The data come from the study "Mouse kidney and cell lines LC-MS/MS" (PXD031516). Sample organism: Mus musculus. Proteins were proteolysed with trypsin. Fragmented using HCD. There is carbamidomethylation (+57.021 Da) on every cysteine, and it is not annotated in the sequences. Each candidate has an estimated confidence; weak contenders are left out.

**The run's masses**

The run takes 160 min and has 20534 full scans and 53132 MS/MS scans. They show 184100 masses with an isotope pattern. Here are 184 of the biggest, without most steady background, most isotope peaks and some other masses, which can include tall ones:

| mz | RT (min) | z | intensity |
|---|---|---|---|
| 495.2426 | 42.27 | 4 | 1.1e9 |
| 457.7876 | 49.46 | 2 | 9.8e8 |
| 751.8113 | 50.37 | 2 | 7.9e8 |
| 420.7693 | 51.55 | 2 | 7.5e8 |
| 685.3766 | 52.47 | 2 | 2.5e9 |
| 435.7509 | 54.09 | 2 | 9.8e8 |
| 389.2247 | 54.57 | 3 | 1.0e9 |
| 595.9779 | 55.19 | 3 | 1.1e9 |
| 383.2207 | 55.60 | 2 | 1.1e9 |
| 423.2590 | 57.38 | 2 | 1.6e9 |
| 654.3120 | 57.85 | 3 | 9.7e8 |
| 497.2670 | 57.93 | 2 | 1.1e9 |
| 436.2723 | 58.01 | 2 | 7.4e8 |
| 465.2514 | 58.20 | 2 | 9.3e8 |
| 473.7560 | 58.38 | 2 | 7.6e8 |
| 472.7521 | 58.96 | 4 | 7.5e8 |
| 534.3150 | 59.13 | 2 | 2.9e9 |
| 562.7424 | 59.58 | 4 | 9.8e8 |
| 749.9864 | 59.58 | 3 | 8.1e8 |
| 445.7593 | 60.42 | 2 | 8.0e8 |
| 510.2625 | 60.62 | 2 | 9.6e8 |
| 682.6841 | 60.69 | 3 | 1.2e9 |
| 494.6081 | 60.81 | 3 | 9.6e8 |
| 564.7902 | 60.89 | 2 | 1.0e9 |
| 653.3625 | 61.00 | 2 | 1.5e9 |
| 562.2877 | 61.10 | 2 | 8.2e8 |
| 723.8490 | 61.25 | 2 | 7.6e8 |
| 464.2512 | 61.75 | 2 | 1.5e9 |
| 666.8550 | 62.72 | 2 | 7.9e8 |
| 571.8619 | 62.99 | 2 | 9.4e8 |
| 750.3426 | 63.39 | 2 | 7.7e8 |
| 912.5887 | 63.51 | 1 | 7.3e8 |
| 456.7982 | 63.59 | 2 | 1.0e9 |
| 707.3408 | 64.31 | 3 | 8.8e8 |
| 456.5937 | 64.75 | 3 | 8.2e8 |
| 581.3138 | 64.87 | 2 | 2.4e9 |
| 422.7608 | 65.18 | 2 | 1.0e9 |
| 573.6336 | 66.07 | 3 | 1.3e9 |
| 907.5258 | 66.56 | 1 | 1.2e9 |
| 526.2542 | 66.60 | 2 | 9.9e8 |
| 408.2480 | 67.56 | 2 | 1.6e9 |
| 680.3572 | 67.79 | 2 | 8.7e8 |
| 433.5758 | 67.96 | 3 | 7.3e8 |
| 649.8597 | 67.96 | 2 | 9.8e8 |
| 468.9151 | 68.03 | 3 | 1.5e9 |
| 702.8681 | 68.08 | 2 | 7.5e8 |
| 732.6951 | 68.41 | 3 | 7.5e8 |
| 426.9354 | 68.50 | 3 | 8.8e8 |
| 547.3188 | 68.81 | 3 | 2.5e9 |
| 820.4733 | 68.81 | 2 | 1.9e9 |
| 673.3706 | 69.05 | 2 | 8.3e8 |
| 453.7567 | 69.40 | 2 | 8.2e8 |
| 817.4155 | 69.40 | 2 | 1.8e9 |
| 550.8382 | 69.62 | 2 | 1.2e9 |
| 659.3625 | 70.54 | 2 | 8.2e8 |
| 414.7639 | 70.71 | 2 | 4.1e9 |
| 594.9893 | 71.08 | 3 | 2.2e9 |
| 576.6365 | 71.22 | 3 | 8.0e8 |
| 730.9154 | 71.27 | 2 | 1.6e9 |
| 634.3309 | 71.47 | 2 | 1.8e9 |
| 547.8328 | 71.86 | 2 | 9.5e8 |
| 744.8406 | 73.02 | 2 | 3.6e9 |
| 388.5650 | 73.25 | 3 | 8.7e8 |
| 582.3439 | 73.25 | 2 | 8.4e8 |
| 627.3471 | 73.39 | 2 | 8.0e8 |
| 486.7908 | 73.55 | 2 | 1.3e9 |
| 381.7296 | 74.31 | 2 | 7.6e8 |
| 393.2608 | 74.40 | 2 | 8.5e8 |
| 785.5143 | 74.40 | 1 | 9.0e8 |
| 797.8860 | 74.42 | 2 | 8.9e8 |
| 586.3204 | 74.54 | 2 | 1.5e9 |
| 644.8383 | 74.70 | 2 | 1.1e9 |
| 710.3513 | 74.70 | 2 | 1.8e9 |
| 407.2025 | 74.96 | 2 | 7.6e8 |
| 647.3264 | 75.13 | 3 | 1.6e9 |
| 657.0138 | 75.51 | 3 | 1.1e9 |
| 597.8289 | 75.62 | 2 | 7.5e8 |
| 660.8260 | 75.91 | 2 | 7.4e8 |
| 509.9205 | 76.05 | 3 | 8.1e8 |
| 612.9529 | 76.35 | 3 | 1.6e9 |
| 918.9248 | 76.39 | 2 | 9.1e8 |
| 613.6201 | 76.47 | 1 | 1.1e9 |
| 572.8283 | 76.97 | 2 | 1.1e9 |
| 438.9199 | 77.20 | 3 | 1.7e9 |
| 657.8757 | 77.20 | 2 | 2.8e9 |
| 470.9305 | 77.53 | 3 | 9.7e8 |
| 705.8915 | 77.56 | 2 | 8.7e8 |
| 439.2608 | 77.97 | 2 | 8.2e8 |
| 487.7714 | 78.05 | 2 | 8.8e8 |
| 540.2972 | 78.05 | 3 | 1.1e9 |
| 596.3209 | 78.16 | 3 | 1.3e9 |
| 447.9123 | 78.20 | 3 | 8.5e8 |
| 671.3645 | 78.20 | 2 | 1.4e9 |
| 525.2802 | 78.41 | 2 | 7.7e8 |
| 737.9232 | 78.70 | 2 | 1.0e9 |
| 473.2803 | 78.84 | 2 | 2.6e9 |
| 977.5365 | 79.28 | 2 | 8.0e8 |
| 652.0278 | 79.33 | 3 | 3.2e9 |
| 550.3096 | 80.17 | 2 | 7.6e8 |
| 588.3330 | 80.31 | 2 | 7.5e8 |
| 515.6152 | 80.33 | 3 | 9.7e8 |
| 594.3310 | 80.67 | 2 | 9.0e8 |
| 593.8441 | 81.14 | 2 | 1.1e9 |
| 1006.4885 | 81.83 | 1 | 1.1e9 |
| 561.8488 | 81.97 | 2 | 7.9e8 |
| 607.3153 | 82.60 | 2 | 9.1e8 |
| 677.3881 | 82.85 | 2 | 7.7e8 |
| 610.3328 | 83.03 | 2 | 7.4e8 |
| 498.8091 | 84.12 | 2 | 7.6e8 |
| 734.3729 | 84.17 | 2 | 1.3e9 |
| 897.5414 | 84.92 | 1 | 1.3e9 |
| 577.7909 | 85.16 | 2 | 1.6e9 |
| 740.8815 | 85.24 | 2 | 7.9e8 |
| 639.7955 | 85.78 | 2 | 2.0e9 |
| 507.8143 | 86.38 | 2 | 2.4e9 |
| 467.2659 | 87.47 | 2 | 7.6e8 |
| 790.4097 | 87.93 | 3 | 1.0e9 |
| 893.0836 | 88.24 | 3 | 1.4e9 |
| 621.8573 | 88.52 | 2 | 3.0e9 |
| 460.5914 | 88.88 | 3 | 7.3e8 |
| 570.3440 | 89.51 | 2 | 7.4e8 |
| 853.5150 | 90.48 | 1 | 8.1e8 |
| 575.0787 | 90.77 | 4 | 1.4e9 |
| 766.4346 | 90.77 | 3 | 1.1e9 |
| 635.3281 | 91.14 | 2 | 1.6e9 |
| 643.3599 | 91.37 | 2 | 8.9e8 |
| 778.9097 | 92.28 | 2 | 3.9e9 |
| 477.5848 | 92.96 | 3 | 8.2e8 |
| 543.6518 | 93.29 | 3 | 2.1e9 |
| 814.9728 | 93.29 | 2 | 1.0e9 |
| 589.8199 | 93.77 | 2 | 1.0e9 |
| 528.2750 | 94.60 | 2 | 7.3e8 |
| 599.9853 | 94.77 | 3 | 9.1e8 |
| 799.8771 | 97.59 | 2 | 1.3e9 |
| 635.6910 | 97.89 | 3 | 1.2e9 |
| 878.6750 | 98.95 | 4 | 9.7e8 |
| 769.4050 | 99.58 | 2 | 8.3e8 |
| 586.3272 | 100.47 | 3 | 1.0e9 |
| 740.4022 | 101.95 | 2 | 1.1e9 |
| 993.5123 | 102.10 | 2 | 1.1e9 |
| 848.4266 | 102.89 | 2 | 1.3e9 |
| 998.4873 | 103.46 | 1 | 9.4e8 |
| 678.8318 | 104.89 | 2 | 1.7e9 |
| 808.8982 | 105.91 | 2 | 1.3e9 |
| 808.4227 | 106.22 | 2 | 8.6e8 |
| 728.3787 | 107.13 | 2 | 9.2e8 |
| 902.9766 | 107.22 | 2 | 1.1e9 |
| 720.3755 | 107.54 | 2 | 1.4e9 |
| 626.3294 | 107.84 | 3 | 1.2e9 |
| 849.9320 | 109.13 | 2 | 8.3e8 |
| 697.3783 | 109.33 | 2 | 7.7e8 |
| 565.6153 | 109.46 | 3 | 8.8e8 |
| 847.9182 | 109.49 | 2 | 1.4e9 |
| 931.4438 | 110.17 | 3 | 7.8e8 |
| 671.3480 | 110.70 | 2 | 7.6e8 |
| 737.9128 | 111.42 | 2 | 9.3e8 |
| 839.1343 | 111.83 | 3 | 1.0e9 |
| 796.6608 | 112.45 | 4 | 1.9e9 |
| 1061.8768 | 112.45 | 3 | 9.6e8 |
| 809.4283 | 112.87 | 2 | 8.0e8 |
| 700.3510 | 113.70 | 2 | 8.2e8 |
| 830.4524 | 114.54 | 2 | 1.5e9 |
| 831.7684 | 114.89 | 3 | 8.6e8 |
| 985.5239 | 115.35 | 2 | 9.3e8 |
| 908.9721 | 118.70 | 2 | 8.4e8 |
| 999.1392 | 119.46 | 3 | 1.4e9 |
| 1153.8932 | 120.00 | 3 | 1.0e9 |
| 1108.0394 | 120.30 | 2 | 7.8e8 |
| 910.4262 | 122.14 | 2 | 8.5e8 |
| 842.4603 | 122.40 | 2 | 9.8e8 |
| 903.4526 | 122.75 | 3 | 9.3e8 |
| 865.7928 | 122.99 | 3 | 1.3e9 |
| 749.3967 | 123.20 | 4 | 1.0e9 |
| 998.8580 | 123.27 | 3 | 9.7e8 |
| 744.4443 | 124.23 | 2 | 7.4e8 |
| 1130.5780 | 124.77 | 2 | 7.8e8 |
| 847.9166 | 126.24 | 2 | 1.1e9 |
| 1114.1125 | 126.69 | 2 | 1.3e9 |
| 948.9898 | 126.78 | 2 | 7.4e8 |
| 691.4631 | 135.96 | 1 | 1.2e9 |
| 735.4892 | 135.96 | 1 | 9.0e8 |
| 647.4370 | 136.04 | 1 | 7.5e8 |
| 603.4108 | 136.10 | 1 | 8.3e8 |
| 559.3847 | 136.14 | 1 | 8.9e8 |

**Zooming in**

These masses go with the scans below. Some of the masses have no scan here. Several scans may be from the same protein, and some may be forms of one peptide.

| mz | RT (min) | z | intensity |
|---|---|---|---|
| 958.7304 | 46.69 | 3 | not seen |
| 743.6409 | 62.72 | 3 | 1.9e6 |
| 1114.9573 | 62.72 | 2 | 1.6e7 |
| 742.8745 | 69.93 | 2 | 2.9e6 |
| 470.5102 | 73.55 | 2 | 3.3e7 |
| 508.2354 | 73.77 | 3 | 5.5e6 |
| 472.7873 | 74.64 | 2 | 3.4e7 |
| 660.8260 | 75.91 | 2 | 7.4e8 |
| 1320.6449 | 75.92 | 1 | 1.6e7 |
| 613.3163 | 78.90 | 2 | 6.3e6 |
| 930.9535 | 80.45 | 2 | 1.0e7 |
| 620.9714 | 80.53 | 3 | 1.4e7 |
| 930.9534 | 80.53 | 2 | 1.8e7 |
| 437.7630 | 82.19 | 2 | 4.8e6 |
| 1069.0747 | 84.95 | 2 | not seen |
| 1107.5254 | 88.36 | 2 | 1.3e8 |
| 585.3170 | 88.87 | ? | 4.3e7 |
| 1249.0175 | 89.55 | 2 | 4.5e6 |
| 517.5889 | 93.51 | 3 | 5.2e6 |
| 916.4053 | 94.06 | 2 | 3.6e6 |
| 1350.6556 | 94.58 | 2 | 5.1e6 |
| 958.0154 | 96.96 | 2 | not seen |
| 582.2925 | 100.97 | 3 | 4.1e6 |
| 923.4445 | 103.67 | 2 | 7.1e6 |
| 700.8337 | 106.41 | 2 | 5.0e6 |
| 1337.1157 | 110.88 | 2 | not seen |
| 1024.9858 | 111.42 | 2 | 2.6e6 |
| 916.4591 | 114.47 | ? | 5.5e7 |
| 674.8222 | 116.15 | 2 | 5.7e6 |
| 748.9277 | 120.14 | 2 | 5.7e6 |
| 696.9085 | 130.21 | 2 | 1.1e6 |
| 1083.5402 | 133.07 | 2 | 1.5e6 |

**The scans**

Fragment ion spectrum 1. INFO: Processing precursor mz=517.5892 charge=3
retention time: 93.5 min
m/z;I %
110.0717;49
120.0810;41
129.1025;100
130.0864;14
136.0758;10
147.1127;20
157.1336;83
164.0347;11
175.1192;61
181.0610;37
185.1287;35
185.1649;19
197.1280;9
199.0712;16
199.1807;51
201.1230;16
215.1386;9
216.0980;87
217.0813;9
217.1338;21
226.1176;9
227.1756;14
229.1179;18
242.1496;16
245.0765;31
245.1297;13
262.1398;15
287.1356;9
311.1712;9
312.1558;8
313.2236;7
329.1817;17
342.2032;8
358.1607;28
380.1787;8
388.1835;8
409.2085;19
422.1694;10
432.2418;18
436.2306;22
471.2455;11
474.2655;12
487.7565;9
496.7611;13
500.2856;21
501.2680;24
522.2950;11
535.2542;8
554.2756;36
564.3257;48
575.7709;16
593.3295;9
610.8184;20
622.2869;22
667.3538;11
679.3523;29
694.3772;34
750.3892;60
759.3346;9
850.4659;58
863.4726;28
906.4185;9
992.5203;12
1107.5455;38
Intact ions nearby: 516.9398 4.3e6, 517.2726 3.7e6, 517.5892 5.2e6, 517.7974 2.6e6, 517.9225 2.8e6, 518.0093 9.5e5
Fragment assignments: {"129.1025": "y1-H2O", "110.0717": "imm H", "120.0810": "imm F", "622.2869": "y5", "147.1127": "y1", "575.7709": "y9(2+)", "262.1398": "y2", "130.0864": "y1-NH3", "245.1297": "a2", "422.1694": "y3", "906.4185": "y7", "535.2542": "y4", "380.1787": "y6(2+)"}
Top hit: (+27.99)-MIKPFFHSLCDK (low, 45%); else MIK(+27.99)PFFHSLCDK (very low, 15%)
Source protein: Thioredoxin (Txn, P10639), if the peptide is right

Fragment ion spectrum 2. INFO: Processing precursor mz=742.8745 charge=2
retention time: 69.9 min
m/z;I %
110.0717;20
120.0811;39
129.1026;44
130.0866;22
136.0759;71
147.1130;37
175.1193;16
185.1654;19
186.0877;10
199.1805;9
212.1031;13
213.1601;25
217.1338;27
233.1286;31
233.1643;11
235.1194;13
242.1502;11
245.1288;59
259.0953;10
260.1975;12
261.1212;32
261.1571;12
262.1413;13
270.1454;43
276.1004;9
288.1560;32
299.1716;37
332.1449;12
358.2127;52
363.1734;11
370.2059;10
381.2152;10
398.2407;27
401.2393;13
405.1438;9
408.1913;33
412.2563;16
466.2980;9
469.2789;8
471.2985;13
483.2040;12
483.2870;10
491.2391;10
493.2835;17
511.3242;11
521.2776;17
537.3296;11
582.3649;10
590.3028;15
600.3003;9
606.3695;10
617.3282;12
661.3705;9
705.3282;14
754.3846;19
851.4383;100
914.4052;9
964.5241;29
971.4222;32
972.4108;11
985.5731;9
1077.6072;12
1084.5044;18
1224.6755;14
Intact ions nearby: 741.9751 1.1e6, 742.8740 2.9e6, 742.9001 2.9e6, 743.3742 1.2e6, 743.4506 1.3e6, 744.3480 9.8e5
Fragment assignments: {"129.1026": "y1-H2O", "270.1454": "b3-H2O", "120.0811": "imm F", "147.1130": "y1", "288.1560": "b3", "971.4222": "y10", "130.0866": "y1-NH3", "1084.5044": "y11", "401.2393": "b4", "381.2152": "y3", "914.4052": "y9"}
Top hit: TSVIIGGTGSCAFSK (high, 90%)
Source protein: Kinetochore-associated protein 1 (Kntc1, Q8C3Y4)

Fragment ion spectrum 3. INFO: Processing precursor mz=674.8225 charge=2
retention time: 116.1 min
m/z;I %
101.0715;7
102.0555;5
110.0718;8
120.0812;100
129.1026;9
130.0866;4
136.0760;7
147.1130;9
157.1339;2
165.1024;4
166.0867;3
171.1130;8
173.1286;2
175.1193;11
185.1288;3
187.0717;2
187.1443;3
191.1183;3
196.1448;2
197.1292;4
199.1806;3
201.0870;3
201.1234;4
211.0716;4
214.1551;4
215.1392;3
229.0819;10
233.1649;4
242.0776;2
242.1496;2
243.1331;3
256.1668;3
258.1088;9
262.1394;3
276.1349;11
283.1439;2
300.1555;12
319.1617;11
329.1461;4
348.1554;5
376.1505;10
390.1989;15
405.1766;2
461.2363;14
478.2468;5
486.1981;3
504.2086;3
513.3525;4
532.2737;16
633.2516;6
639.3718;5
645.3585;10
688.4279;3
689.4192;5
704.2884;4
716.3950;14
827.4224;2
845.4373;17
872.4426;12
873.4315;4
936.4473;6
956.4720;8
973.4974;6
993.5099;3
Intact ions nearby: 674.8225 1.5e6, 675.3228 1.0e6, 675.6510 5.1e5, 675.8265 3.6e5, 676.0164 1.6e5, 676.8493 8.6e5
Fragment assignments: {"120.0812": "imm F", "845.4373": "y9", "532.2737": "y6", "390.1989": "y4", "716.3950": "y8", "461.2363": "y5", "319.1617": "y3", "276.1349": "FQ internal", "645.3585": "y7", "376.1505": "b3", "229.0819": "b2", "129.1026": "y1-H2O", "258.1088": "QE internal", "147.1130": "y1", "956.4720": "y10-NH3", "101.0715": "imm Q", "633.2516": "b5", "973.4974": "y10", "478.2468": "y10-H2O(2+)", "102.0555": "imm E", "348.1554": "a3", "211.0716": "b2-H2O", "329.1461": "QEA internal", "130.0866": "y1-NH3", "704.2884": "b6", "262.1394": "y2", "504.2086": "b4", "185.1288": "AL internal", "256.1668": "ALA internal", "201.0870": "a2", "486.1981": "b4-H2O", "827.4224": "y9-H2O", "405.1766": "FQE internal", "157.1339": "AL-CO internal"}
Top hit: (+27.99)-EAFQEALAAAGDK (high, 85%)
Source protein: Thioredoxin (Txn, P10639)

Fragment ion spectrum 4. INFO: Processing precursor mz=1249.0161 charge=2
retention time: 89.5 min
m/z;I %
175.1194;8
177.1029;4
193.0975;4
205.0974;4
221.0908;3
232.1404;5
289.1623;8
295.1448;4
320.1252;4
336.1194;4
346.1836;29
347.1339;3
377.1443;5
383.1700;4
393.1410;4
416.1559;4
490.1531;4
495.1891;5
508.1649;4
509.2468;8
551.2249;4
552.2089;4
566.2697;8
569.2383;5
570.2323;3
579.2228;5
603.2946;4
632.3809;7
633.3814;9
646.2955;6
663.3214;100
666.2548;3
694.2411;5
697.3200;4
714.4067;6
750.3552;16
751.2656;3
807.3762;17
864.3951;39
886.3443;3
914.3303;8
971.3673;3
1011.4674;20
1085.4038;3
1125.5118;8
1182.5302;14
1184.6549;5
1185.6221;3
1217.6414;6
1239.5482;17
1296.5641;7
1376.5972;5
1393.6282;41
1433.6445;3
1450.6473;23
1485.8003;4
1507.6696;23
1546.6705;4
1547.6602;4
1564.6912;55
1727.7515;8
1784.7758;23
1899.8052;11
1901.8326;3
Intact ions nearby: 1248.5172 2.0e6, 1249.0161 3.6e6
Fragment assignments: none
Top hit: no confident match

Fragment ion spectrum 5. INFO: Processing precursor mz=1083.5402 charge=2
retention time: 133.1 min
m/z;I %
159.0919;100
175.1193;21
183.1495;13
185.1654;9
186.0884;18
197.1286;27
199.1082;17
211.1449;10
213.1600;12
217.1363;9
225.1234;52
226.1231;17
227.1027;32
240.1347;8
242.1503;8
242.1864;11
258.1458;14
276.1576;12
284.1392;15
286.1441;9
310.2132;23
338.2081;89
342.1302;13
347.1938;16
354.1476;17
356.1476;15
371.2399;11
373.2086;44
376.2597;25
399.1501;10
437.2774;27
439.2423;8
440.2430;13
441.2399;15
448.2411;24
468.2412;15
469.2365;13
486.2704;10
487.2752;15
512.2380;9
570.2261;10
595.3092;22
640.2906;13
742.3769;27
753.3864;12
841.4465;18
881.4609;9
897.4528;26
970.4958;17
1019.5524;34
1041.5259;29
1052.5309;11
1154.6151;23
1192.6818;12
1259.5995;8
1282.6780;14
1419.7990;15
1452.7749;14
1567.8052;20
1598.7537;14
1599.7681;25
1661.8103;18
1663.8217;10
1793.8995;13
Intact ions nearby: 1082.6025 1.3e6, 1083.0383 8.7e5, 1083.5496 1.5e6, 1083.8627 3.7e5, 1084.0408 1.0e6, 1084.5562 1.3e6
Fragment assignments: {"159.0919": "imm W", "1041.5259": "y9", "742.3769": "y6", "897.4528": "y16(2+)", "448.2411": "y4", "1154.6151": "y10", "595.3092": "y5", "1567.8052": "y14", "186.0884": "b2", "841.4465": "y7", "970.4958": "y8", "347.1938": "y3", "1282.6780": "y11", "1452.7749": "y13", "258.1458": "y2-H2O", "342.1302": "PEN(+0.98) internal", "1793.8995": "y16", "640.2906": "PEN(+0.98)GLQ internal", "276.1576": "y2", "399.1501": "PEN(+0.98)G internal", "512.2380": "PEN(+0.98)GL internal"}
Top hit: ANWPEN(+0.98)GLQLAEVFFTAEK at M+1 (high, 90%)
Source protein: Kinetochore-associated protein 1 (Kntc1, Q8C3Y4)

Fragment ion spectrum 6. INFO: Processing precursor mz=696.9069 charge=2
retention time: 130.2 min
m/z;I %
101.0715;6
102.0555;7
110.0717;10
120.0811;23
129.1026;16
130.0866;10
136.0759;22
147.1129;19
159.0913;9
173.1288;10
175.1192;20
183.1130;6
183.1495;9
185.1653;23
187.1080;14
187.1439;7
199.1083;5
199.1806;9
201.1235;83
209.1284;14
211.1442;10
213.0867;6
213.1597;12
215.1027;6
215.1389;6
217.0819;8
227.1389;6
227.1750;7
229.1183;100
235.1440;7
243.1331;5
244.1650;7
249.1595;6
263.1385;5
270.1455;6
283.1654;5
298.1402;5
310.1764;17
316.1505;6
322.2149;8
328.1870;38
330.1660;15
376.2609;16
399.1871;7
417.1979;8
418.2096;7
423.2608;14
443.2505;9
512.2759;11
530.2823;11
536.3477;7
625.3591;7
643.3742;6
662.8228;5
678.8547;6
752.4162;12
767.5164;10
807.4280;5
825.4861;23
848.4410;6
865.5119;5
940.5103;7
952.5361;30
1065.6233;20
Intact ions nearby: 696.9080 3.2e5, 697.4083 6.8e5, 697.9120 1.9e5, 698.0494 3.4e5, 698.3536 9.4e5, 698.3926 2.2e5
Fragment assignments: {"229.1183": "b2", "201.1235": "a2", "328.1870": "b3", "952.5361": "y8", "185.1653": "LV-CO internal", "136.0759": "imm Y", "1065.6233": "y9", "147.1129": "y1", "310.1764": "y2", "129.1026": "y1-H2O", "330.1660": "LSE internal", "423.2608": "y3", "752.4162": "y6", "213.1597": "LV internal", "130.0866": "y1-NH3", "199.1806": "IL-CO internal", "443.2505": "LSEI internal", "217.0819": "SE internal", "417.1979": "SLSE internal", "227.1750": "IL internal", "536.3477": "y4", "102.0555": "imm E", "215.1389": "EI-CO internal", "243.1331": "EI internal", "865.5119": "y7"}
Top hit: DLVISLSEILYK (very high, 99%)
Source protein: Kinetochore-associated protein 1 (Kntc1, Q8C3Y4)

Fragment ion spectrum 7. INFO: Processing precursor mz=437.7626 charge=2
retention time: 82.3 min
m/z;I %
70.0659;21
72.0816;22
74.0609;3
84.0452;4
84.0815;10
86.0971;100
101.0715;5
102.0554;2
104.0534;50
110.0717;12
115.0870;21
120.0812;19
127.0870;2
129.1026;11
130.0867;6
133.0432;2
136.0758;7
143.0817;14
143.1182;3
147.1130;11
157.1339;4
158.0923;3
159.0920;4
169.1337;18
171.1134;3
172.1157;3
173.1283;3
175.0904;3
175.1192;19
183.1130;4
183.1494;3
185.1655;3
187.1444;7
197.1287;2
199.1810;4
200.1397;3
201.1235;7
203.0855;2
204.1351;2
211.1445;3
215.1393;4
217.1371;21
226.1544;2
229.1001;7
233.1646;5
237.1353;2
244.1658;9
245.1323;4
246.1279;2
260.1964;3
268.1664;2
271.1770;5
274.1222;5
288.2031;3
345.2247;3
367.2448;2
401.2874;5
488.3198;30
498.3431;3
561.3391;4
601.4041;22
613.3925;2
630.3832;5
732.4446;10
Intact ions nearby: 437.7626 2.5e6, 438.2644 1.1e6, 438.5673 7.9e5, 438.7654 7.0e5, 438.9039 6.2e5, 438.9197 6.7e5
Fragment assignments: {"86.0971": "imm L/I", "104.0534": "imm M", "488.3198": "y4", "601.4041": "y5", "115.0870": "a2", "217.1371": "ML-CO internal", "175.1192": "y1", "143.0817": "b2", "732.4446": "y6", "201.1235": "LS internal", "401.2874": "y3", "274.1222": "b3", "271.1770": "y2-NH3", "245.1323": "ML internal", "183.1130": "LS-H2O internal", "288.2031": "y2", "175.0904": "AM-CO internal", "173.1283": "LS-CO internal", "158.0923": "y1-NH3", "246.1279": "a3", "203.0855": "AM internal"}
Top hit: AAMLSLLR (very high, 99%)
Source protein: Inhibitor of nuclear factor kappa-B kinase subunit alpha (Chuk, Q60680)

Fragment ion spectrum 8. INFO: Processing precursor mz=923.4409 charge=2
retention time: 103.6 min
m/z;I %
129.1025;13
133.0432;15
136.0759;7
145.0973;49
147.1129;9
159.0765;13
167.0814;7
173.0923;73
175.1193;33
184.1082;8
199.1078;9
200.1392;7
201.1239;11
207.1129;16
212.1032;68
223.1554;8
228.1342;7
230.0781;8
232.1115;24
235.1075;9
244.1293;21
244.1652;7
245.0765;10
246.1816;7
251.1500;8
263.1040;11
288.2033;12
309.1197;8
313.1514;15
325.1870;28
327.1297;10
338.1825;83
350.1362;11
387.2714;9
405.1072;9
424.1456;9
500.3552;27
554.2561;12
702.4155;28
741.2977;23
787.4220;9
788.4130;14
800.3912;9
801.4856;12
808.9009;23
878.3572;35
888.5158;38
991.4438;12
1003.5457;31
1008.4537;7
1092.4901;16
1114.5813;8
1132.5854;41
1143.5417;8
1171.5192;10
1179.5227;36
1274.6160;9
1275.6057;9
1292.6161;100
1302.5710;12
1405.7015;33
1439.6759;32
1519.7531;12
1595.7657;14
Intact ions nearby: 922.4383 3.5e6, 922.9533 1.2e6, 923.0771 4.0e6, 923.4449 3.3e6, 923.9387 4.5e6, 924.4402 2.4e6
Fragment assignments: {"1292.6161": "y11", "1132.5854": "y10", "888.5158": "y8", "1405.7015": "y12", "175.1193": "y1", "1003.5457": "y9", "702.4155": "y6", "325.1870": "PNL internal", "500.3552": "y4", "808.9009": "y14(2+)", "133.0432": "imm C(cam)", "554.2561": "b5", "288.2033": "y2", "1519.7531": "y13", "801.4856": "y7", "327.1297": "b3", "405.1072": "CED internal", "1274.6160": "y11-H2O", "800.3912": "y14-NH3(2+)", "424.1456": "b4-NH3", "387.2714": "y3", "309.1197": "b3-H2O", "1114.5813": "y10-H2O", "230.0781": "b2"}
Top hit: NDPNLCEDSVSDLVLR (very high, 99%)
Source protein: Kinetochore-associated protein 1 (Kntc1, Q8C3Y4)

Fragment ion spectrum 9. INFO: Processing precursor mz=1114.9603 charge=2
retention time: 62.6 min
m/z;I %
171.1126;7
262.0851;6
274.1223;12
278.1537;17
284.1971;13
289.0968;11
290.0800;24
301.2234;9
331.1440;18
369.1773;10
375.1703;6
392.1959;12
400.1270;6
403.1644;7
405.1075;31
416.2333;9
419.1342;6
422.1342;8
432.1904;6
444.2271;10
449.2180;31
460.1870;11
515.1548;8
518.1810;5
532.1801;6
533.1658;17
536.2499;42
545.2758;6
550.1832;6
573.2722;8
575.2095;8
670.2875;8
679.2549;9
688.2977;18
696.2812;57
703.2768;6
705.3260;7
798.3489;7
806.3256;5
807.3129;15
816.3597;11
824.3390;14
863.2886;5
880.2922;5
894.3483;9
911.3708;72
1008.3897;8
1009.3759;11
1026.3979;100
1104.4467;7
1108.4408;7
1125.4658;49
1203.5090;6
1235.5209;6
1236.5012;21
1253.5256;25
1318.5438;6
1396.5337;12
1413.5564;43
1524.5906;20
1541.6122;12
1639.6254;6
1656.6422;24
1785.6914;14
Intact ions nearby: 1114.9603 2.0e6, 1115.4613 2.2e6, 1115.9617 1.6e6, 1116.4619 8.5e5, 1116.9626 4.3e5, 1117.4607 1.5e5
Fragment assignments: {"1026.3979": "y9", "911.3708": "y8", "696.2812": "y6", "1125.4658": "y10", "1413.5564": "y12", "536.2499": "y5", "405.1075": "CED internal", "449.2180": "y4", "1253.5256": "y11", "290.0800": "CE internal", "1656.6422": "y14", "1236.5012": "y11-NH3", "1524.5906": "y13-NH3", "331.1440": "GLC internal", "688.2977": "b6", "533.1658": "CEDQ internal", "278.1537": "y2", "807.3129": "y7-NH3", "824.3390": "y7", "1785.6914": "y15", "284.1971": "b3", "392.1959": "y3", "1541.6122": "y13", "1396.5337": "y12-NH3", "274.1223": "LC internal", "816.3597": "b7", "1009.3759": "y9-NH3", "289.0968": "QC internal", "460.1870": "GLCE internal", "444.2271": "b4", "894.3483": "y8-NH3", "679.2549": "y6-NH3", "416.2333": "a4", "573.2722": "b5", "670.2875": "b6-H2O", "1008.3897": "y9-H2O", "403.1644": "LCE internal", "798.3489": "b7-H2O", "1104.4467": "b9", "1108.4408": "y10-NH3", "171.1126": "b2", "419.1342": "CSGN internal", "545.2758": "a5", "1203.5090": "b10", "432.1904": "y4-NH3", "262.0851": "CE-CO internal", "1318.5438": "b11", "1639.6254": "y14-NH3", "532.1801": "DQCQ internal", "375.1703": "y3-NH3", "1235.5209": "y11-H2O", "806.3256": "y7-H2O"}
Top hit: LGLCEDQCQVDSQCSGNMK (very high, 99%)
Source protein: WAP four-disulfide core domain protein 2 (Wfdc2, Q9DAU7)

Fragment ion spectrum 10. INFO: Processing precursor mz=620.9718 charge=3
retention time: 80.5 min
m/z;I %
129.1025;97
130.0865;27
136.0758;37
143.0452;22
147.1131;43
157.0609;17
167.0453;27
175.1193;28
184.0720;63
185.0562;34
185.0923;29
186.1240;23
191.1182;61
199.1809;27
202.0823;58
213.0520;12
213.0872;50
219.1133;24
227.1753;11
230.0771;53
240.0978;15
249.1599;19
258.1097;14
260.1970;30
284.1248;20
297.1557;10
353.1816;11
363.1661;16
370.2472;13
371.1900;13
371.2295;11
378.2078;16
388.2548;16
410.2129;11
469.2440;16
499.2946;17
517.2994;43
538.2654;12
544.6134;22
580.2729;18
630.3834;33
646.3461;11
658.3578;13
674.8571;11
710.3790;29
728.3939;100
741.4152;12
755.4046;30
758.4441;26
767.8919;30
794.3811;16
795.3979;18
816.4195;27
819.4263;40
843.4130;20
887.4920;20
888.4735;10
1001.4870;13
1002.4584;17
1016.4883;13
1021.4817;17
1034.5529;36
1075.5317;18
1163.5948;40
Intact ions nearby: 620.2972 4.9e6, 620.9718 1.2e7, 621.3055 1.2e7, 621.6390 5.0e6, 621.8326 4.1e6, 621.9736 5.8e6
Fragment assignments: {"129.1025": "y1-H2O", "202.0823": "a2", "230.0771": "b2", "147.1131": "y1", "517.2994": "y4", "1163.5948": "y9", "1034.5529": "y8", "630.3834": "y5", "767.8919": "y13(2+)", "260.1970": "y2", "710.3790": "y12(2+)", "816.4195": "y14(2+)", "130.0865": "y1-NH3", "758.4441": "y6", "544.6134": "y14(3+)", "284.1248": "PDA internal", "887.4920": "y7", "388.2548": "y3", "469.2440": "PDAGK internal", "371.1900": "EQI internal", "370.2472": "y3-H2O", "741.4152": "y6-NH3", "213.0520": "b2-NH3", "674.8571": "y11(2+)", "371.2295": "y3-NH3", "646.3461": "y10(2+)", "353.1816": "EQI-H2O internal"}
Top hit: NDPDAGKEFEQIEQLK (very high, 99%)
Source protein: Embigin (Emb, P21995)

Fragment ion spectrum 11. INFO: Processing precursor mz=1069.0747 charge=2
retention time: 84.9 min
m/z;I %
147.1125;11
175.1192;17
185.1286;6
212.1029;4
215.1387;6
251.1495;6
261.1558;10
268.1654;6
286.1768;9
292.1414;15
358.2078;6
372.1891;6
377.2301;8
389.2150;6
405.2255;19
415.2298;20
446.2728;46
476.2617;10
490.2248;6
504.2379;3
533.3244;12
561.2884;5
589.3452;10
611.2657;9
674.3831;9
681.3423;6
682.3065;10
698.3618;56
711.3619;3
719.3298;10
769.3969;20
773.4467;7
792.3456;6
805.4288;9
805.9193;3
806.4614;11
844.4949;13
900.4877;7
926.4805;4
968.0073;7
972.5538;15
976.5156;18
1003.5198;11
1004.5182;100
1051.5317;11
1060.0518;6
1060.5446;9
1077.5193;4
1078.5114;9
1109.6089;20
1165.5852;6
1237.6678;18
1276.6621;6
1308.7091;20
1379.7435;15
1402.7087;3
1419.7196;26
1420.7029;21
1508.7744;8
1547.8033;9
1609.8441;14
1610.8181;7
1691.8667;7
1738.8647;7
Fragment assignments: {"446.2728": "y4", "1109.6089": "y10", "1308.7091": "y12", "1237.6678": "y11", "175.1192": "y1", "1379.7435": "y13", "972.5538": "y9", "1609.8441": "y15", "844.4949": "y8", "1003.5198": "y19-H2O(2+)", "1060.5446": "precursor-NH3(2+)", "286.1768": "b3", "674.3831": "y6", "805.4288": "y15(2+)", "1508.7744": "y14", "968.0073": "y18-H2O(2+)", "1691.8667": "b16", "773.4467": "y7", "1738.8647": "y16", "185.1286": "b2", "1165.5852": "b11", "268.1654": "b3-H2O", "1060.0518": "precursor-H2O(2+)", "926.4805": "y17(2+)"}
Top hit: LATLETEAAQHQAVIDGLTR (high, 90%)
Source protein: Protein phosphatase 1 regulatory subunit 21 (Ppp1r21, Q3TDD9)

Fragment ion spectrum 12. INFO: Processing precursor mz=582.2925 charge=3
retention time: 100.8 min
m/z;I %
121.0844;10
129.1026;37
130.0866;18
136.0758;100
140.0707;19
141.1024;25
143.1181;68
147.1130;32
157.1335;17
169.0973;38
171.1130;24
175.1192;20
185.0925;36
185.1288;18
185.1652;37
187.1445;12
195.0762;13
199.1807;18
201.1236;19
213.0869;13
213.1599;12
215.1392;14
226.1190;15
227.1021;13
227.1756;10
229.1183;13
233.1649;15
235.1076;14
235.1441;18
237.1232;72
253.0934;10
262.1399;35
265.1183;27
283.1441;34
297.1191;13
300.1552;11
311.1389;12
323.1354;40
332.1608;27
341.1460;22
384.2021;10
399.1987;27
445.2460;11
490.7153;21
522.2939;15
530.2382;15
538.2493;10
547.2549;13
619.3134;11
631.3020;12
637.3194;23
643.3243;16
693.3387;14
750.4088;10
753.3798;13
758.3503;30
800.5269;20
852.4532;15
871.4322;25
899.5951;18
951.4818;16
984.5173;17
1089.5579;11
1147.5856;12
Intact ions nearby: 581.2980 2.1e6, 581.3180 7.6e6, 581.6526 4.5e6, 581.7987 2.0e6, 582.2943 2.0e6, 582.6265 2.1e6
Fragment assignments: {"136.0758": "imm Y", "129.1026": "y1-H2O", "262.1399": "y2", "147.1130": "y1", "758.3503": "y6", "399.1987": "y3", "332.1608": "PAY internal", "871.4322": "y7", "341.1460": "b3-H2O", "130.0866": "y1-NH3", "984.5173": "y8", "643.3243": "y5", "530.2382": "y4", "213.0869": "b2-H2O", "1147.5856": "y9", "445.2460": "PAYL internal"}
Top hit: ETQAPAYLIDLMHDK (very high, 99%)
Source protein: Kinesin-associated protein 3 (Kifap3, P70188)

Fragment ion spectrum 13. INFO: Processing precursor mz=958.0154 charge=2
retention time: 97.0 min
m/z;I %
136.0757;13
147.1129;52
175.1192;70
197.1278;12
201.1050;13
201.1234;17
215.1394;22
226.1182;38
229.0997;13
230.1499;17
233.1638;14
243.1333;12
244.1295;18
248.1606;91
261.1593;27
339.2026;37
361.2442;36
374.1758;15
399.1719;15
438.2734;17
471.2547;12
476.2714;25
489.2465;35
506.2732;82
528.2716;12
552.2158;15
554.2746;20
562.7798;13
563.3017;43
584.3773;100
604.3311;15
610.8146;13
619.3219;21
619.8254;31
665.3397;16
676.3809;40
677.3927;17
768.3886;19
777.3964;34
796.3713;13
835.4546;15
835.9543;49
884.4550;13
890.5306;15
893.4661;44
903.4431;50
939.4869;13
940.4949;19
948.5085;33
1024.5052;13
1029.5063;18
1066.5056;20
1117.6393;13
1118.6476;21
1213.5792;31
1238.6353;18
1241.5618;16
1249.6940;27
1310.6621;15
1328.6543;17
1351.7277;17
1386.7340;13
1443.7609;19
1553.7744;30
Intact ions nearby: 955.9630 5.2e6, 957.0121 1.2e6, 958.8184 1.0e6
Fragment assignments: {"248.1606": "y2", "147.1129": "y1", "835.9543": "y16(2+) M+1", "563.3017": "y5", "676.3809": "y6", "226.1182": "b2-H2O", "361.2442": "y3", "948.5085": "precursor-NH3(2+)", "619.8254": "b12(2+) M+1", "476.2714": "y4", "619.3219": "b12(2+)", "1118.6476": "y10 M+1", "554.2746": "b11-NH3(2+)", "768.3886": "b15-NH3(2+)", "244.1295": "b2", "230.1499": "y2-H2O", "665.3397": "b7", "890.5306": "y8", "835.4546": "y16(2+)", "610.8146": "b12-NH3(2+)", "796.3713": "b8", "1117.6393": "y10", "884.4550": "y17-NH3(2+)", "562.7798": "b11(2+)", "528.2716": "b6", "471.2547": "b5"}
Top hit: KN(+0.98)GGLGHMNITLLSDITK at M+2 (high, 90%)
Source protein: Thioredoxin-dependent peroxide reductase, mitochondrial (Prdx3, P20108)

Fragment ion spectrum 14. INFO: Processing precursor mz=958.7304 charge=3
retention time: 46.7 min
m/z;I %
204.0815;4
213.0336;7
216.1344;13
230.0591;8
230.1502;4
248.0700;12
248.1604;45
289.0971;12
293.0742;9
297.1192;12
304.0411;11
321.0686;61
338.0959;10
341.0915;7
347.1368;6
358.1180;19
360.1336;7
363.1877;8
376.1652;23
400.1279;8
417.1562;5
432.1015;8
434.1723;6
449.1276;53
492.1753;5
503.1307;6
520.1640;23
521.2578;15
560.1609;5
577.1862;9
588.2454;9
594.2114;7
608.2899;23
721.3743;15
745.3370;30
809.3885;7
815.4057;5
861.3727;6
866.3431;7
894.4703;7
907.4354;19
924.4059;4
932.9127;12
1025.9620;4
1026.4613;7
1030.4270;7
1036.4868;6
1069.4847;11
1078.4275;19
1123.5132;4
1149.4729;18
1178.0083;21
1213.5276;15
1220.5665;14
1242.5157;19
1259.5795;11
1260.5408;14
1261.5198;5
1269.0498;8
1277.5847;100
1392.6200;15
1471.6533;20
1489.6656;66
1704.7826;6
Fragment assignments: {"1277.5847": "y13", "1489.6656": "y15", "321.0686": "b2", "449.1276": "b3", "248.1604": "y2", "745.3370": "y15(2+)", "520.1640": "b4", "376.1652": "CSK internal", "608.2899": "y6", "1178.0083": "y23(2+)", "1471.6533": "y15-H2O", "907.4354": "y9", "1392.6200": "y14", "721.3743": "y7", "1213.5276": "y24(2+)", "521.2578": "y5", "1220.5665": "y12", "216.1344": "SK internal", "932.9127": "y18(2+)", "248.0700": "CS internal", "289.0971": "CQ internal", "1259.5795": "y13-H2O", "1069.4847": "y21(2+)", "577.1862": "b5", "293.0742": "a2", "1269.0498": "y25-NH3(2+)", "230.0591": "CS-H2O internal", "432.1015": "b3-NH3", "363.1877": "y3", "360.1336": "CQA internal", "809.3885": "y16(2+)", "1026.4613": "y20(2+) M+1", "434.1723": "CSSV internal", "1036.4868": "y10", "1704.7826": "y17", "347.1368": "SVC internal", "417.1562": "CQAG internal", "560.1609": "b5-NH3", "924.4059": "y18-NH3(2+)", "230.1502": "y2-H2O", "1025.9620": "y20(2+)", "1123.5132": "y11"}
Top hit: CCQAGCSSVCSKPN(+0.98)GPSEGELSGTDTK (very high, 99%)
Source protein: WAP four-disulfide core domain protein 2 (Wfdc2, Q9DAU7)

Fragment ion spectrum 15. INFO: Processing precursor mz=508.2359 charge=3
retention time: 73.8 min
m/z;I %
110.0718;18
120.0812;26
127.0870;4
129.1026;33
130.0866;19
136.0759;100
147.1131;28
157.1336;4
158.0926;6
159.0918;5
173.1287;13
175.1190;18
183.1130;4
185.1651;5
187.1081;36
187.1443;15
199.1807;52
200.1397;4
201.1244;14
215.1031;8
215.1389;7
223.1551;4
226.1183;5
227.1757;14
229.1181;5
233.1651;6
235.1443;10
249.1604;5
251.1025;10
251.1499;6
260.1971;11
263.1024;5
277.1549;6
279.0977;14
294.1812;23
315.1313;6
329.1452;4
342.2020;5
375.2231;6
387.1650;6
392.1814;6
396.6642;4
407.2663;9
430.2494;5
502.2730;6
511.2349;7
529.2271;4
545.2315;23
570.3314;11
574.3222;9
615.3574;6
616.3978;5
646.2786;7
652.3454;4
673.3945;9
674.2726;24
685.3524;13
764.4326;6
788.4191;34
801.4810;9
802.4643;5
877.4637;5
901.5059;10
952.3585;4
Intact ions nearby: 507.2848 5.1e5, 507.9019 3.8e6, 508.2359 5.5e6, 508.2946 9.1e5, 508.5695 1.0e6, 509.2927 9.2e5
Fragment assignments: {"136.0759": "imm Y", "129.1026": "y1-H2O", "147.1131": "y1", "120.0812": "imm F", "674.2726": "b6", "294.1812": "y2", "545.2315": "b5", "130.0866": "y1-NH3", "685.3524": "y5", "570.3314": "y4", "407.2663": "y3", "646.2786": "a6", "277.1549": "y2-NH3", "387.1650": "RDD internal", "158.0926": "b3(2+)", "392.1814": "DYL internal", "952.3585": "b8"}
Top hit: GTRDDEYDYLFK at M+1 (very high, 99%)
Source protein: Ras-related protein Rab-11B (Rab11b, P46638) (or a close relative)

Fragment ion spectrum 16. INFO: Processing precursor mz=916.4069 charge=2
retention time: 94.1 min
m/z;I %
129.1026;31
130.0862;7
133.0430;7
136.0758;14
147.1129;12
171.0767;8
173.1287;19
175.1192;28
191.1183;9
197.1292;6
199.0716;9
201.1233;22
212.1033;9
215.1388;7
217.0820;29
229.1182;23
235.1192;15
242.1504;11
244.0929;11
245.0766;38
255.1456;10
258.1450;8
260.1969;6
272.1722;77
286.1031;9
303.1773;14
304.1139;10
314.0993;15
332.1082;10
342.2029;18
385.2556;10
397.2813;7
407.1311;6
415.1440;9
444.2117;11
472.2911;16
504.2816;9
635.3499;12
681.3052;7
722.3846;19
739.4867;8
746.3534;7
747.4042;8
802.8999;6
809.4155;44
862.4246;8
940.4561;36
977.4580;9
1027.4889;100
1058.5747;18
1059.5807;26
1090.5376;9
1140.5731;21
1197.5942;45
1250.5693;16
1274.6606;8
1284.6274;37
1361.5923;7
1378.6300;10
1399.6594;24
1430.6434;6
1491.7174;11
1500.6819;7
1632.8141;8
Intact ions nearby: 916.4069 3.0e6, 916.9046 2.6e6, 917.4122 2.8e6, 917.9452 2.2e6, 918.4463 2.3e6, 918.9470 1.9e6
Fragment assignments: {"1027.4889": "y9", "272.1722": "y2", "1197.5942": "y11", "809.4155": "y7", "245.0766": "b2", "1284.6274": "y12", "940.4561": "y8", "217.0820": "a2", "175.1192": "y1", "1399.6594": "y13", "201.1233": "LS internal", "1140.5731": "y10", "722.3846": "y6", "173.1287": "LS-CO internal", "472.2911": "y4", "314.0993": "b3-H2O", "136.0758": "imm Y", "635.3499": "y5", "332.1082": "b3", "385.2556": "y3", "255.1456": "y2-NH3", "304.1139": "a3", "415.1440": "b4-H2O", "258.1450": "SGL internal"}
Top hit: DESTDSGLSMSSYSIPR (very high, 99%)
Source protein: Transcriptional coactivator YAP1 (Yap1, P46938)

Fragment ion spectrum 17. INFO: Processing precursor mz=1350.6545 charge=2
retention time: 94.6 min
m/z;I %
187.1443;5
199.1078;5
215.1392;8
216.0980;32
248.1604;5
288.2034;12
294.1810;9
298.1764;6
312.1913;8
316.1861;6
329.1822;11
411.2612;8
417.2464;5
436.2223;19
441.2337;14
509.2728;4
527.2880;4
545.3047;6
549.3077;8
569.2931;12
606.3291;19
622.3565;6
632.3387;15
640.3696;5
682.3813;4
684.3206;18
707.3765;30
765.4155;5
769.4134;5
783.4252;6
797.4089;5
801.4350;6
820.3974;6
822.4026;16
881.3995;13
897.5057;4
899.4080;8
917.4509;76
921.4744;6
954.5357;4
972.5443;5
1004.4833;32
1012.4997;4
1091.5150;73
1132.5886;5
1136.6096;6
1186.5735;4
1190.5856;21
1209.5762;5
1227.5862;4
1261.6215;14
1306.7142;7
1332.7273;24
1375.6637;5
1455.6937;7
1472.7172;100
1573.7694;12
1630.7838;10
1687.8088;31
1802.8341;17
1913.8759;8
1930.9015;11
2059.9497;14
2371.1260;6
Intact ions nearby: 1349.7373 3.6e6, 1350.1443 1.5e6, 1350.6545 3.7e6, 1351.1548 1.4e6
Fragment assignments: {"1472.7172": "y14", "917.4509": "y8", "1091.5150": "y10", "216.0980": "b2", "1004.4833": "y9", "1687.8088": "y17", "1190.5856": "y11", "684.3206": "PTLEQD internal", "1802.8341": "y18", "632.3387": "y5", "2059.9497": "y20", "1261.6215": "y12", "441.2337": "PTLE internal", "1573.7694": "y15", "569.2931": "PTLEQ internal", "288.2034": "y2", "1930.9015": "y19", "329.1822": "b3", "1630.7838": "y16", "294.1810": "LPT-H2O internal", "312.1913": "LPT internal", "215.1392": "TL internal", "1913.8759": "y19-NH3", "1455.6937": "y14-NH3", "622.3565": "b6-H2O", "820.3974": "y7", "545.3047": "y4", "2371.1260": "y23", "1209.5762": "b12-H2O", "1375.6637": "y13", "640.3696": "b6", "199.1078": "PT internal", "417.2464": "y3", "769.4134": "b7", "187.1443": "TL-CO internal", "509.2728": "b5-H2O", "1227.5862": "b12", "527.2880": "b5", "1012.4997": "b9"}
Top hit: SQLPTLEQDGGTPNAVSSPGMSQELR at M+1 (very high, 99%)
Source protein: Transcriptional coactivator YAP1 (Yap1, P46938)

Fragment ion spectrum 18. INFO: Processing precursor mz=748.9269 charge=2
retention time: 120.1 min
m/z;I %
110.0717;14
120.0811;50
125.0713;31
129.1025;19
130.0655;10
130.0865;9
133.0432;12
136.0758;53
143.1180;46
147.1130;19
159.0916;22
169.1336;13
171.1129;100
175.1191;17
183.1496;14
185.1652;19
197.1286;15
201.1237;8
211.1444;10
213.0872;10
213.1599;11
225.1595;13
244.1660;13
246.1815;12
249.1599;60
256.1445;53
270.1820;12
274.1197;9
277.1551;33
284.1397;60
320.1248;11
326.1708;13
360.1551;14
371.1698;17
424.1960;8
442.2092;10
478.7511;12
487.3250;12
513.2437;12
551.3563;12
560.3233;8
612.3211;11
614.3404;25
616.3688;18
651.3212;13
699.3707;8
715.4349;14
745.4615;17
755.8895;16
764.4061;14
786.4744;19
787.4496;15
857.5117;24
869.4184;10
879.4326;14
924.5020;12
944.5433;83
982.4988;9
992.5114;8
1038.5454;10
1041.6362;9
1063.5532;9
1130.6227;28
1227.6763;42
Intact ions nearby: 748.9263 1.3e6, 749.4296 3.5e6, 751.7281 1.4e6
Fragment assignments: {"171.1129": "b2", "944.5433": "y9", "143.1180": "a2", "1227.6763": "y11", "1130.6227": "y10", "614.3404": "y11(2+)", "857.5117": "y8", "159.0916": "imm W", "129.1025": "y1-H2O", "786.4744": "y7", "147.1130": "y1", "616.3688": "y5", "371.1698": "PWS internal", "764.4061": "b8-H2O", "715.4349": "y6", "246.1815": "y2", "513.2437": "PWSAA internal", "487.3250": "y4", "270.1820": "b3", "442.2092": "PWSA internal", "130.0865": "y1-NH3"}
Top hit: AVVPWSAAVEQLVK (very high, 99%)
Source protein: Kinetochore-associated protein 1 (Kntc1, Q8C3Y4)

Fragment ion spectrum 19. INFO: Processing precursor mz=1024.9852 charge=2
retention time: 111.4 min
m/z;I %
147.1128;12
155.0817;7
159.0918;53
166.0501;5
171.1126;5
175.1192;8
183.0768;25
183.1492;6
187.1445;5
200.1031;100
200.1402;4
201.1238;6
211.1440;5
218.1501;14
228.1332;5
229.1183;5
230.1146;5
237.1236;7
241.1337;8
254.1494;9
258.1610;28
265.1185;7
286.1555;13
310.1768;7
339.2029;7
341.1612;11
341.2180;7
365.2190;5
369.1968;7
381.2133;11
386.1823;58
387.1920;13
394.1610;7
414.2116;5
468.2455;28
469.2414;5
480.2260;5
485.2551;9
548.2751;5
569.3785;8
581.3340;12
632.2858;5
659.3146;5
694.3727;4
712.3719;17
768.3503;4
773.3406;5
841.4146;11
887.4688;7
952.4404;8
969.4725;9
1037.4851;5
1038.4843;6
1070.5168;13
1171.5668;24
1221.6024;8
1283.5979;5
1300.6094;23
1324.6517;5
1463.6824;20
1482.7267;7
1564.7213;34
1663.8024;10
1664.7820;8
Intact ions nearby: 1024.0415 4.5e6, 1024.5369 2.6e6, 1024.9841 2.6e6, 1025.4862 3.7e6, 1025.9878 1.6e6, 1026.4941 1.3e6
Fragment assignments: {"200.1031": "b2", "386.1823": "b3", "159.0918": "imm W", "1564.7213": "y13", "258.1610": "WV-CO internal", "468.2455": "y4", "183.0768": "b2-NH3", "1171.5668": "y10", "1300.6094": "y11", "1463.6824": "y12", "712.3719": "y6", "218.1501": "y2", "286.1555": "WV internal", "1070.5168": "y9", "147.1128": "y1", "581.3340": "y5", "841.4146": "y7", "381.2133": "y3", "1663.8024": "y14", "969.4725": "y8", "485.2551": "b4", "952.4404": "y8-NH3", "394.1610": "TYE internal", "265.1185": "TY internal", "237.1236": "TY-CO internal", "201.1238": "y2-NH3", "230.1146": "TQ internal", "414.2116": "QWV internal", "200.1402": "y2-H2O"}
Top hit: AQWVTYETTQEMLSYAK (very high, 99%)
Source protein: Kinetochore-associated protein 1 (Kntc1, Q8C3Y4)

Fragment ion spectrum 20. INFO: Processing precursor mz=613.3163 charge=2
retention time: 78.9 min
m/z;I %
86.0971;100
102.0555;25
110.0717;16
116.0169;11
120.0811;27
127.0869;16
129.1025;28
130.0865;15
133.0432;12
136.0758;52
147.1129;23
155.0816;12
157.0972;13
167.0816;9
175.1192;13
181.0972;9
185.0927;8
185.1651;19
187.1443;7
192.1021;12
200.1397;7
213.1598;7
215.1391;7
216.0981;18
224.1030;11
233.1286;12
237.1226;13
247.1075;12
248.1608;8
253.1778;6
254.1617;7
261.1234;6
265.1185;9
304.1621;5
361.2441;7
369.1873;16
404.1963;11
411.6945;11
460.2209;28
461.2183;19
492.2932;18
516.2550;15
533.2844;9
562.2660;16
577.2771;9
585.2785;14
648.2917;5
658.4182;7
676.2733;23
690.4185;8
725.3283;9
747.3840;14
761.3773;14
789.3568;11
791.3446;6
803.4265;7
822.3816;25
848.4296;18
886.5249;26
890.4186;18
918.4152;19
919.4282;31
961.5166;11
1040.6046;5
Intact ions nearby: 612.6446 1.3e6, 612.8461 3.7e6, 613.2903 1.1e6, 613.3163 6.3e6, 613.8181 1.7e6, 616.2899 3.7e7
Fragment assignments: {"86.0971": "imm L/I", "136.0758": "imm Y", "102.0555": "imm E", "848.4296": "y7", "747.3840": "y6", "175.1192": "y1", "237.1226": "a2", "133.0432": "imm C(cam)", "247.1075": "b2-H2O", "961.5166": "y8", "577.2771": "y4", "265.1185": "b2"}
Top hit: YTLTAVELCR (very high, 99%)
Source protein: Kinetochore-associated protein 1 (Kntc1, Q8C3Y4)

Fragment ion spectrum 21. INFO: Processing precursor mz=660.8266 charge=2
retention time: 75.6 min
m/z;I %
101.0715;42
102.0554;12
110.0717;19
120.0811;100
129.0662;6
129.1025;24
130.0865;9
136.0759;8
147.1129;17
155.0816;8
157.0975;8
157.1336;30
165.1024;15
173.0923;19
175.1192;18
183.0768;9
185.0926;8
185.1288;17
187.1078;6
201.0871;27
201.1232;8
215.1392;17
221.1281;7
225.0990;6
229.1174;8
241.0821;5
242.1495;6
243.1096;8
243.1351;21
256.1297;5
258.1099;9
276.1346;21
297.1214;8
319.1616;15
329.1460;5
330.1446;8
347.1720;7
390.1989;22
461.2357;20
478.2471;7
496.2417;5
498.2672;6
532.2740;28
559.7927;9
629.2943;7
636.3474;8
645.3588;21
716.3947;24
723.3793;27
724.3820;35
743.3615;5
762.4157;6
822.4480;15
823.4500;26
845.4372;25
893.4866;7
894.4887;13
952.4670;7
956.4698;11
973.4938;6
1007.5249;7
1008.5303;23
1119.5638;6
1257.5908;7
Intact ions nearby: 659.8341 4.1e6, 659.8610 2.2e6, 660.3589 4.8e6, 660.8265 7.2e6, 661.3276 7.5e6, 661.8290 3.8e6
Relative to scan 3, the neutral mass is about 27.99 Da lighter. Recurring here: scan 3's y3, y4, y5, y6, y7, y8, y9 and y10. Moved by the same mass: scan 3's b2 to 201.0871.
Fragment assignments: {"120.0811": "imm F", "101.0715": "imm Q", "532.2740": "y6", "201.0871": "b2", "845.4372": "y9", "129.1025": "y1-H2O", "716.3947": "y8", "390.1989": "y4", "645.3588": "y7", "276.1346": "FQ internal", "461.2357": "y5", "173.0923": "a2", "147.1129": "y1", "319.1616": "y3", "102.0554": "a1", "956.4698": "y10-NH3", "183.0768": "b2-H2O", "258.1099": "QE internal", "130.0865": "y1-NH3", "330.1446": "b3-H2O", "478.2471": "y10-H2O(2+)", "347.1720": "AFQ internal", "973.4938": "y10", "129.0662": "AG internal", "329.1460": "QEA internal"}
Top hit: EAFQEALAAAGDK (very high, 99%)
Source protein: Thioredoxin (Txn, P10639)
Probable co-eluting peptide: ALQNAVSTFVNR, 2+, precursor 660.36. Ions: y1 175.1192, b2 185.1288, b5 498.2672, y5 636.3474, y6 723.3793, y7 822.4480, y8 893.4866, y9 1007.5249

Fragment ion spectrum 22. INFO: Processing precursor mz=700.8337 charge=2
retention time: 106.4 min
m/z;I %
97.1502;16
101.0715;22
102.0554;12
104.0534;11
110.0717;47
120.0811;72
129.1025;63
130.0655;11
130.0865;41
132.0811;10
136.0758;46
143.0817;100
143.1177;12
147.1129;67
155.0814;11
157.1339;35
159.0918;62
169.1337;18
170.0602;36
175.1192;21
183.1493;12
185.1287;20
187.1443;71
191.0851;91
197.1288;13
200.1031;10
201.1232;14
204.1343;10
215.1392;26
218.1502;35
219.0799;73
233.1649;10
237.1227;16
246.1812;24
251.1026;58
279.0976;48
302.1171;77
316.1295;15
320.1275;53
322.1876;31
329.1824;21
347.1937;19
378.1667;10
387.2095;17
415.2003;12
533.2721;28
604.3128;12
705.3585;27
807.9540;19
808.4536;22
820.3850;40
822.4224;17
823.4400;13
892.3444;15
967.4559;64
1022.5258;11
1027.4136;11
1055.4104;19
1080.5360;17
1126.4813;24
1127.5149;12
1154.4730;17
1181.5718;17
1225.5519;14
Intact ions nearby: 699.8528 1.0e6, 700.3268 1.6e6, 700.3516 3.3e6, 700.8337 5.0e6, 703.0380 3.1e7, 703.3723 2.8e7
Fragment assignments: {"191.0851": "a2", "302.1171": "b3-H2O", "219.0799": "b2", "120.0811": "imm F", "187.1443": "TL-CO internal", "147.1129": "y1", "967.4559": "y8", "129.1025": "y1-H2O", "159.0918": "imm W", "320.1275": "b3", "130.0865": "y1-NH3", "820.3850": "y7", "218.1502": "y2", "533.2721": "y4", "705.3585": "y6", "215.1392": "TL internal", "329.1824": "y3-H2O", "347.1937": "y3", "1080.5360": "y9", "316.1295": "WE internal", "201.1232": "y2-NH3", "197.1288": "TL-H2O internal", "102.0554": "imm E", "604.3128": "y5", "415.2003": "b4-H2O", "104.0534": "imm M"}
Top hit: SMTLFDTAWEAK at M+1 (very high, 99%)
Source protein: Kinetochore-associated protein 1 (Kntc1, Q8C3Y4)

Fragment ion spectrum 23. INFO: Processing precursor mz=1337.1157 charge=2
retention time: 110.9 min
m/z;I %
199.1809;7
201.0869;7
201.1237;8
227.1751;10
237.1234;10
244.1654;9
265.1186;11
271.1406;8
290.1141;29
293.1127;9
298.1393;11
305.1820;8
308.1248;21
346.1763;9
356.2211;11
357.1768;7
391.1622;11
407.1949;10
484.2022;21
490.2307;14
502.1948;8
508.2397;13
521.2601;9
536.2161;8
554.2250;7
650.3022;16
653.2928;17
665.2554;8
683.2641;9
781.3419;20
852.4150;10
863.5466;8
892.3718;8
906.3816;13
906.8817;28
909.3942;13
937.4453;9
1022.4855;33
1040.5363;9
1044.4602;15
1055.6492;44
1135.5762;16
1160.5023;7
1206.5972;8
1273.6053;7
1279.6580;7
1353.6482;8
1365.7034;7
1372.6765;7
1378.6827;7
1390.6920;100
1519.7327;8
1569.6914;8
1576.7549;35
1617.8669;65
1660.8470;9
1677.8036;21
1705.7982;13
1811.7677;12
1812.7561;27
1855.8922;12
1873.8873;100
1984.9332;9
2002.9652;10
Fragment assignments: {"1873.8873": "y18", "1390.6920": "y13", "1576.7549": "y15", "1022.4855": "y9", "290.1141": "b3-H2O", "308.1248": "b3", "484.2022": "PAEGE internal", "781.3419": "y7", "653.2928": "b6-H2O", "650.3022": "y6", "1135.5762": "y10", "490.2307": "b5-H2O", "508.2397": "b5", "1705.7982": "y16", "909.3942": "y8", "1855.8922": "y18-H2O", "298.1393": "EPA internal", "265.1186": "TY internal", "227.1751": "IL internal", "237.1234": "TY-CO internal", "407.1949": "b4", "293.1127": "YE internal", "521.2601": "y5", "937.4453": "y18(2+)", "1984.9332": "y19-H2O", "892.3718": "y8-NH3", "201.1237": "y2-NH3", "305.1820": "y3", "1206.5972": "y11", "1519.7327": "y14", "1372.6765": "y13-H2O", "201.0869": "AE internal", "199.1809": "IL-CO internal"}
Top hit: GSYVTYEPAEGEPSAILQMETDSAK (very high, 99%)
Source protein: Small cell adhesion glycoprotein (Smagp, Q99KC7)

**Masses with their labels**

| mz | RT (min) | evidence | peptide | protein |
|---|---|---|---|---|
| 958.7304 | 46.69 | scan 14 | CCQAGCSSVCSKPN(+0.98)GPSEGELSGTDTK | Wfdc2 |
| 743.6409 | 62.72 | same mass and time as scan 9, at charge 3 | LGLCEDQCQVDSQCSGNMK | Wfdc2 |
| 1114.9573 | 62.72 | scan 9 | LGLCEDQCQVDSQCSGNMK | Wfdc2 |
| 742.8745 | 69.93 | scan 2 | TSVIIGGTGSCAFSK | Kntc1 |
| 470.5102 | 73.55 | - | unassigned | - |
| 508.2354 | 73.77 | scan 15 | GTRDDEYDYLFK at M+1 | Rab11b (or a close relative) |
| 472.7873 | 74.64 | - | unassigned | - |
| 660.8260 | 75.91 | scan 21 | EAFQEALAAAGDK | Txn |
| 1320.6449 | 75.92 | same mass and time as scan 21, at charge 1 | EAFQEALAAAGDK | Txn |
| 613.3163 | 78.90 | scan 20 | YTLTAVELCR | Kntc1 |
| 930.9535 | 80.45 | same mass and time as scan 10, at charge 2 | NDPDAGKEFEQIEQLK | Emb |
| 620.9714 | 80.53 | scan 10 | NDPDAGKEFEQIEQLK | Emb |
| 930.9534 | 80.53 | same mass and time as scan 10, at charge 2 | NDPDAGKEFEQIEQLK | Emb |
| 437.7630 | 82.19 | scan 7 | AAMLSLLR | Chuk |
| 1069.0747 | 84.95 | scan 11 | LATLETEAAQHQAVIDGLTR | Ppp1r21 |
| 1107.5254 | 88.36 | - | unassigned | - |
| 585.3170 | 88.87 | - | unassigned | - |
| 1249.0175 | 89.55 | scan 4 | unassigned | - |
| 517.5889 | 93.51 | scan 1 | (+27.99)-MIKPFFHSLCDK (only a guess) | Txn, if the peptide is right |
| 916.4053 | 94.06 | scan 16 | DESTDSGLSMSSYSIPR | Yap1 |
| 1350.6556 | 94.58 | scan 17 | SQLPTLEQDGGTPNAVSSPGMSQELR at M+1 | Yap1 |
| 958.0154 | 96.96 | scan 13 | KN(+0.98)GGLGHMNITLLSDITK at M+2 | Prdx3 |
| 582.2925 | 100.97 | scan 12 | ETQAPAYLIDLMHDK | Kifap3 |
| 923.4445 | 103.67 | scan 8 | NDPNLCEDSVSDLVLR | Kntc1 |
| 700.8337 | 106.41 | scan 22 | SMTLFDTAWEAK at M+1 | Kntc1 |
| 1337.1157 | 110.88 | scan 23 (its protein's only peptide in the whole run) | GSYVTYEPAEGEPSAILQMETDSAK | Smagp (rests on one peptide) |
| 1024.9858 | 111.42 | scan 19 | AQWVTYETTQEMLSYAK | Kntc1 |
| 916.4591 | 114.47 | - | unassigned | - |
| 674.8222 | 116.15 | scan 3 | (+27.99)-EAFQEALAAAGDK | Txn |
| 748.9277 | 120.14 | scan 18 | AVVPWSAAVEQLVK | Kntc1 |
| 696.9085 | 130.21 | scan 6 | DLVISLSEILYK | Kntc1 |
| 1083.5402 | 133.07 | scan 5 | ANWPEN(+0.98)GLQLAEVFFTAEK at M+1 | Kntc1 |

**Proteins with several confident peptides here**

- Scans 2, 5, 6, 8, 18, 19, 20 and 22: 8 peptides of Kinetochore-associated protein 1 (Kntc1, Q8C3Y4). These scans cover residues 219-233, 375-390, 479-495, 641-659, 771-782, 807-820, 1157-1166 and 1509-1520 of its 2207 residues.
- Scans 9 and 14: 2 peptides of WAP four-disulfide core domain protein 2 (Wfdc2, Q9DAU7). These scans cover residues 61-87 and 140-158 of its 174 residues.
- Scans 16 and 17: 2 peptides of Transcriptional coactivator YAP1 (Yap1, P46938). These scans cover residues 335-360 and 380-396 of its 488 residues.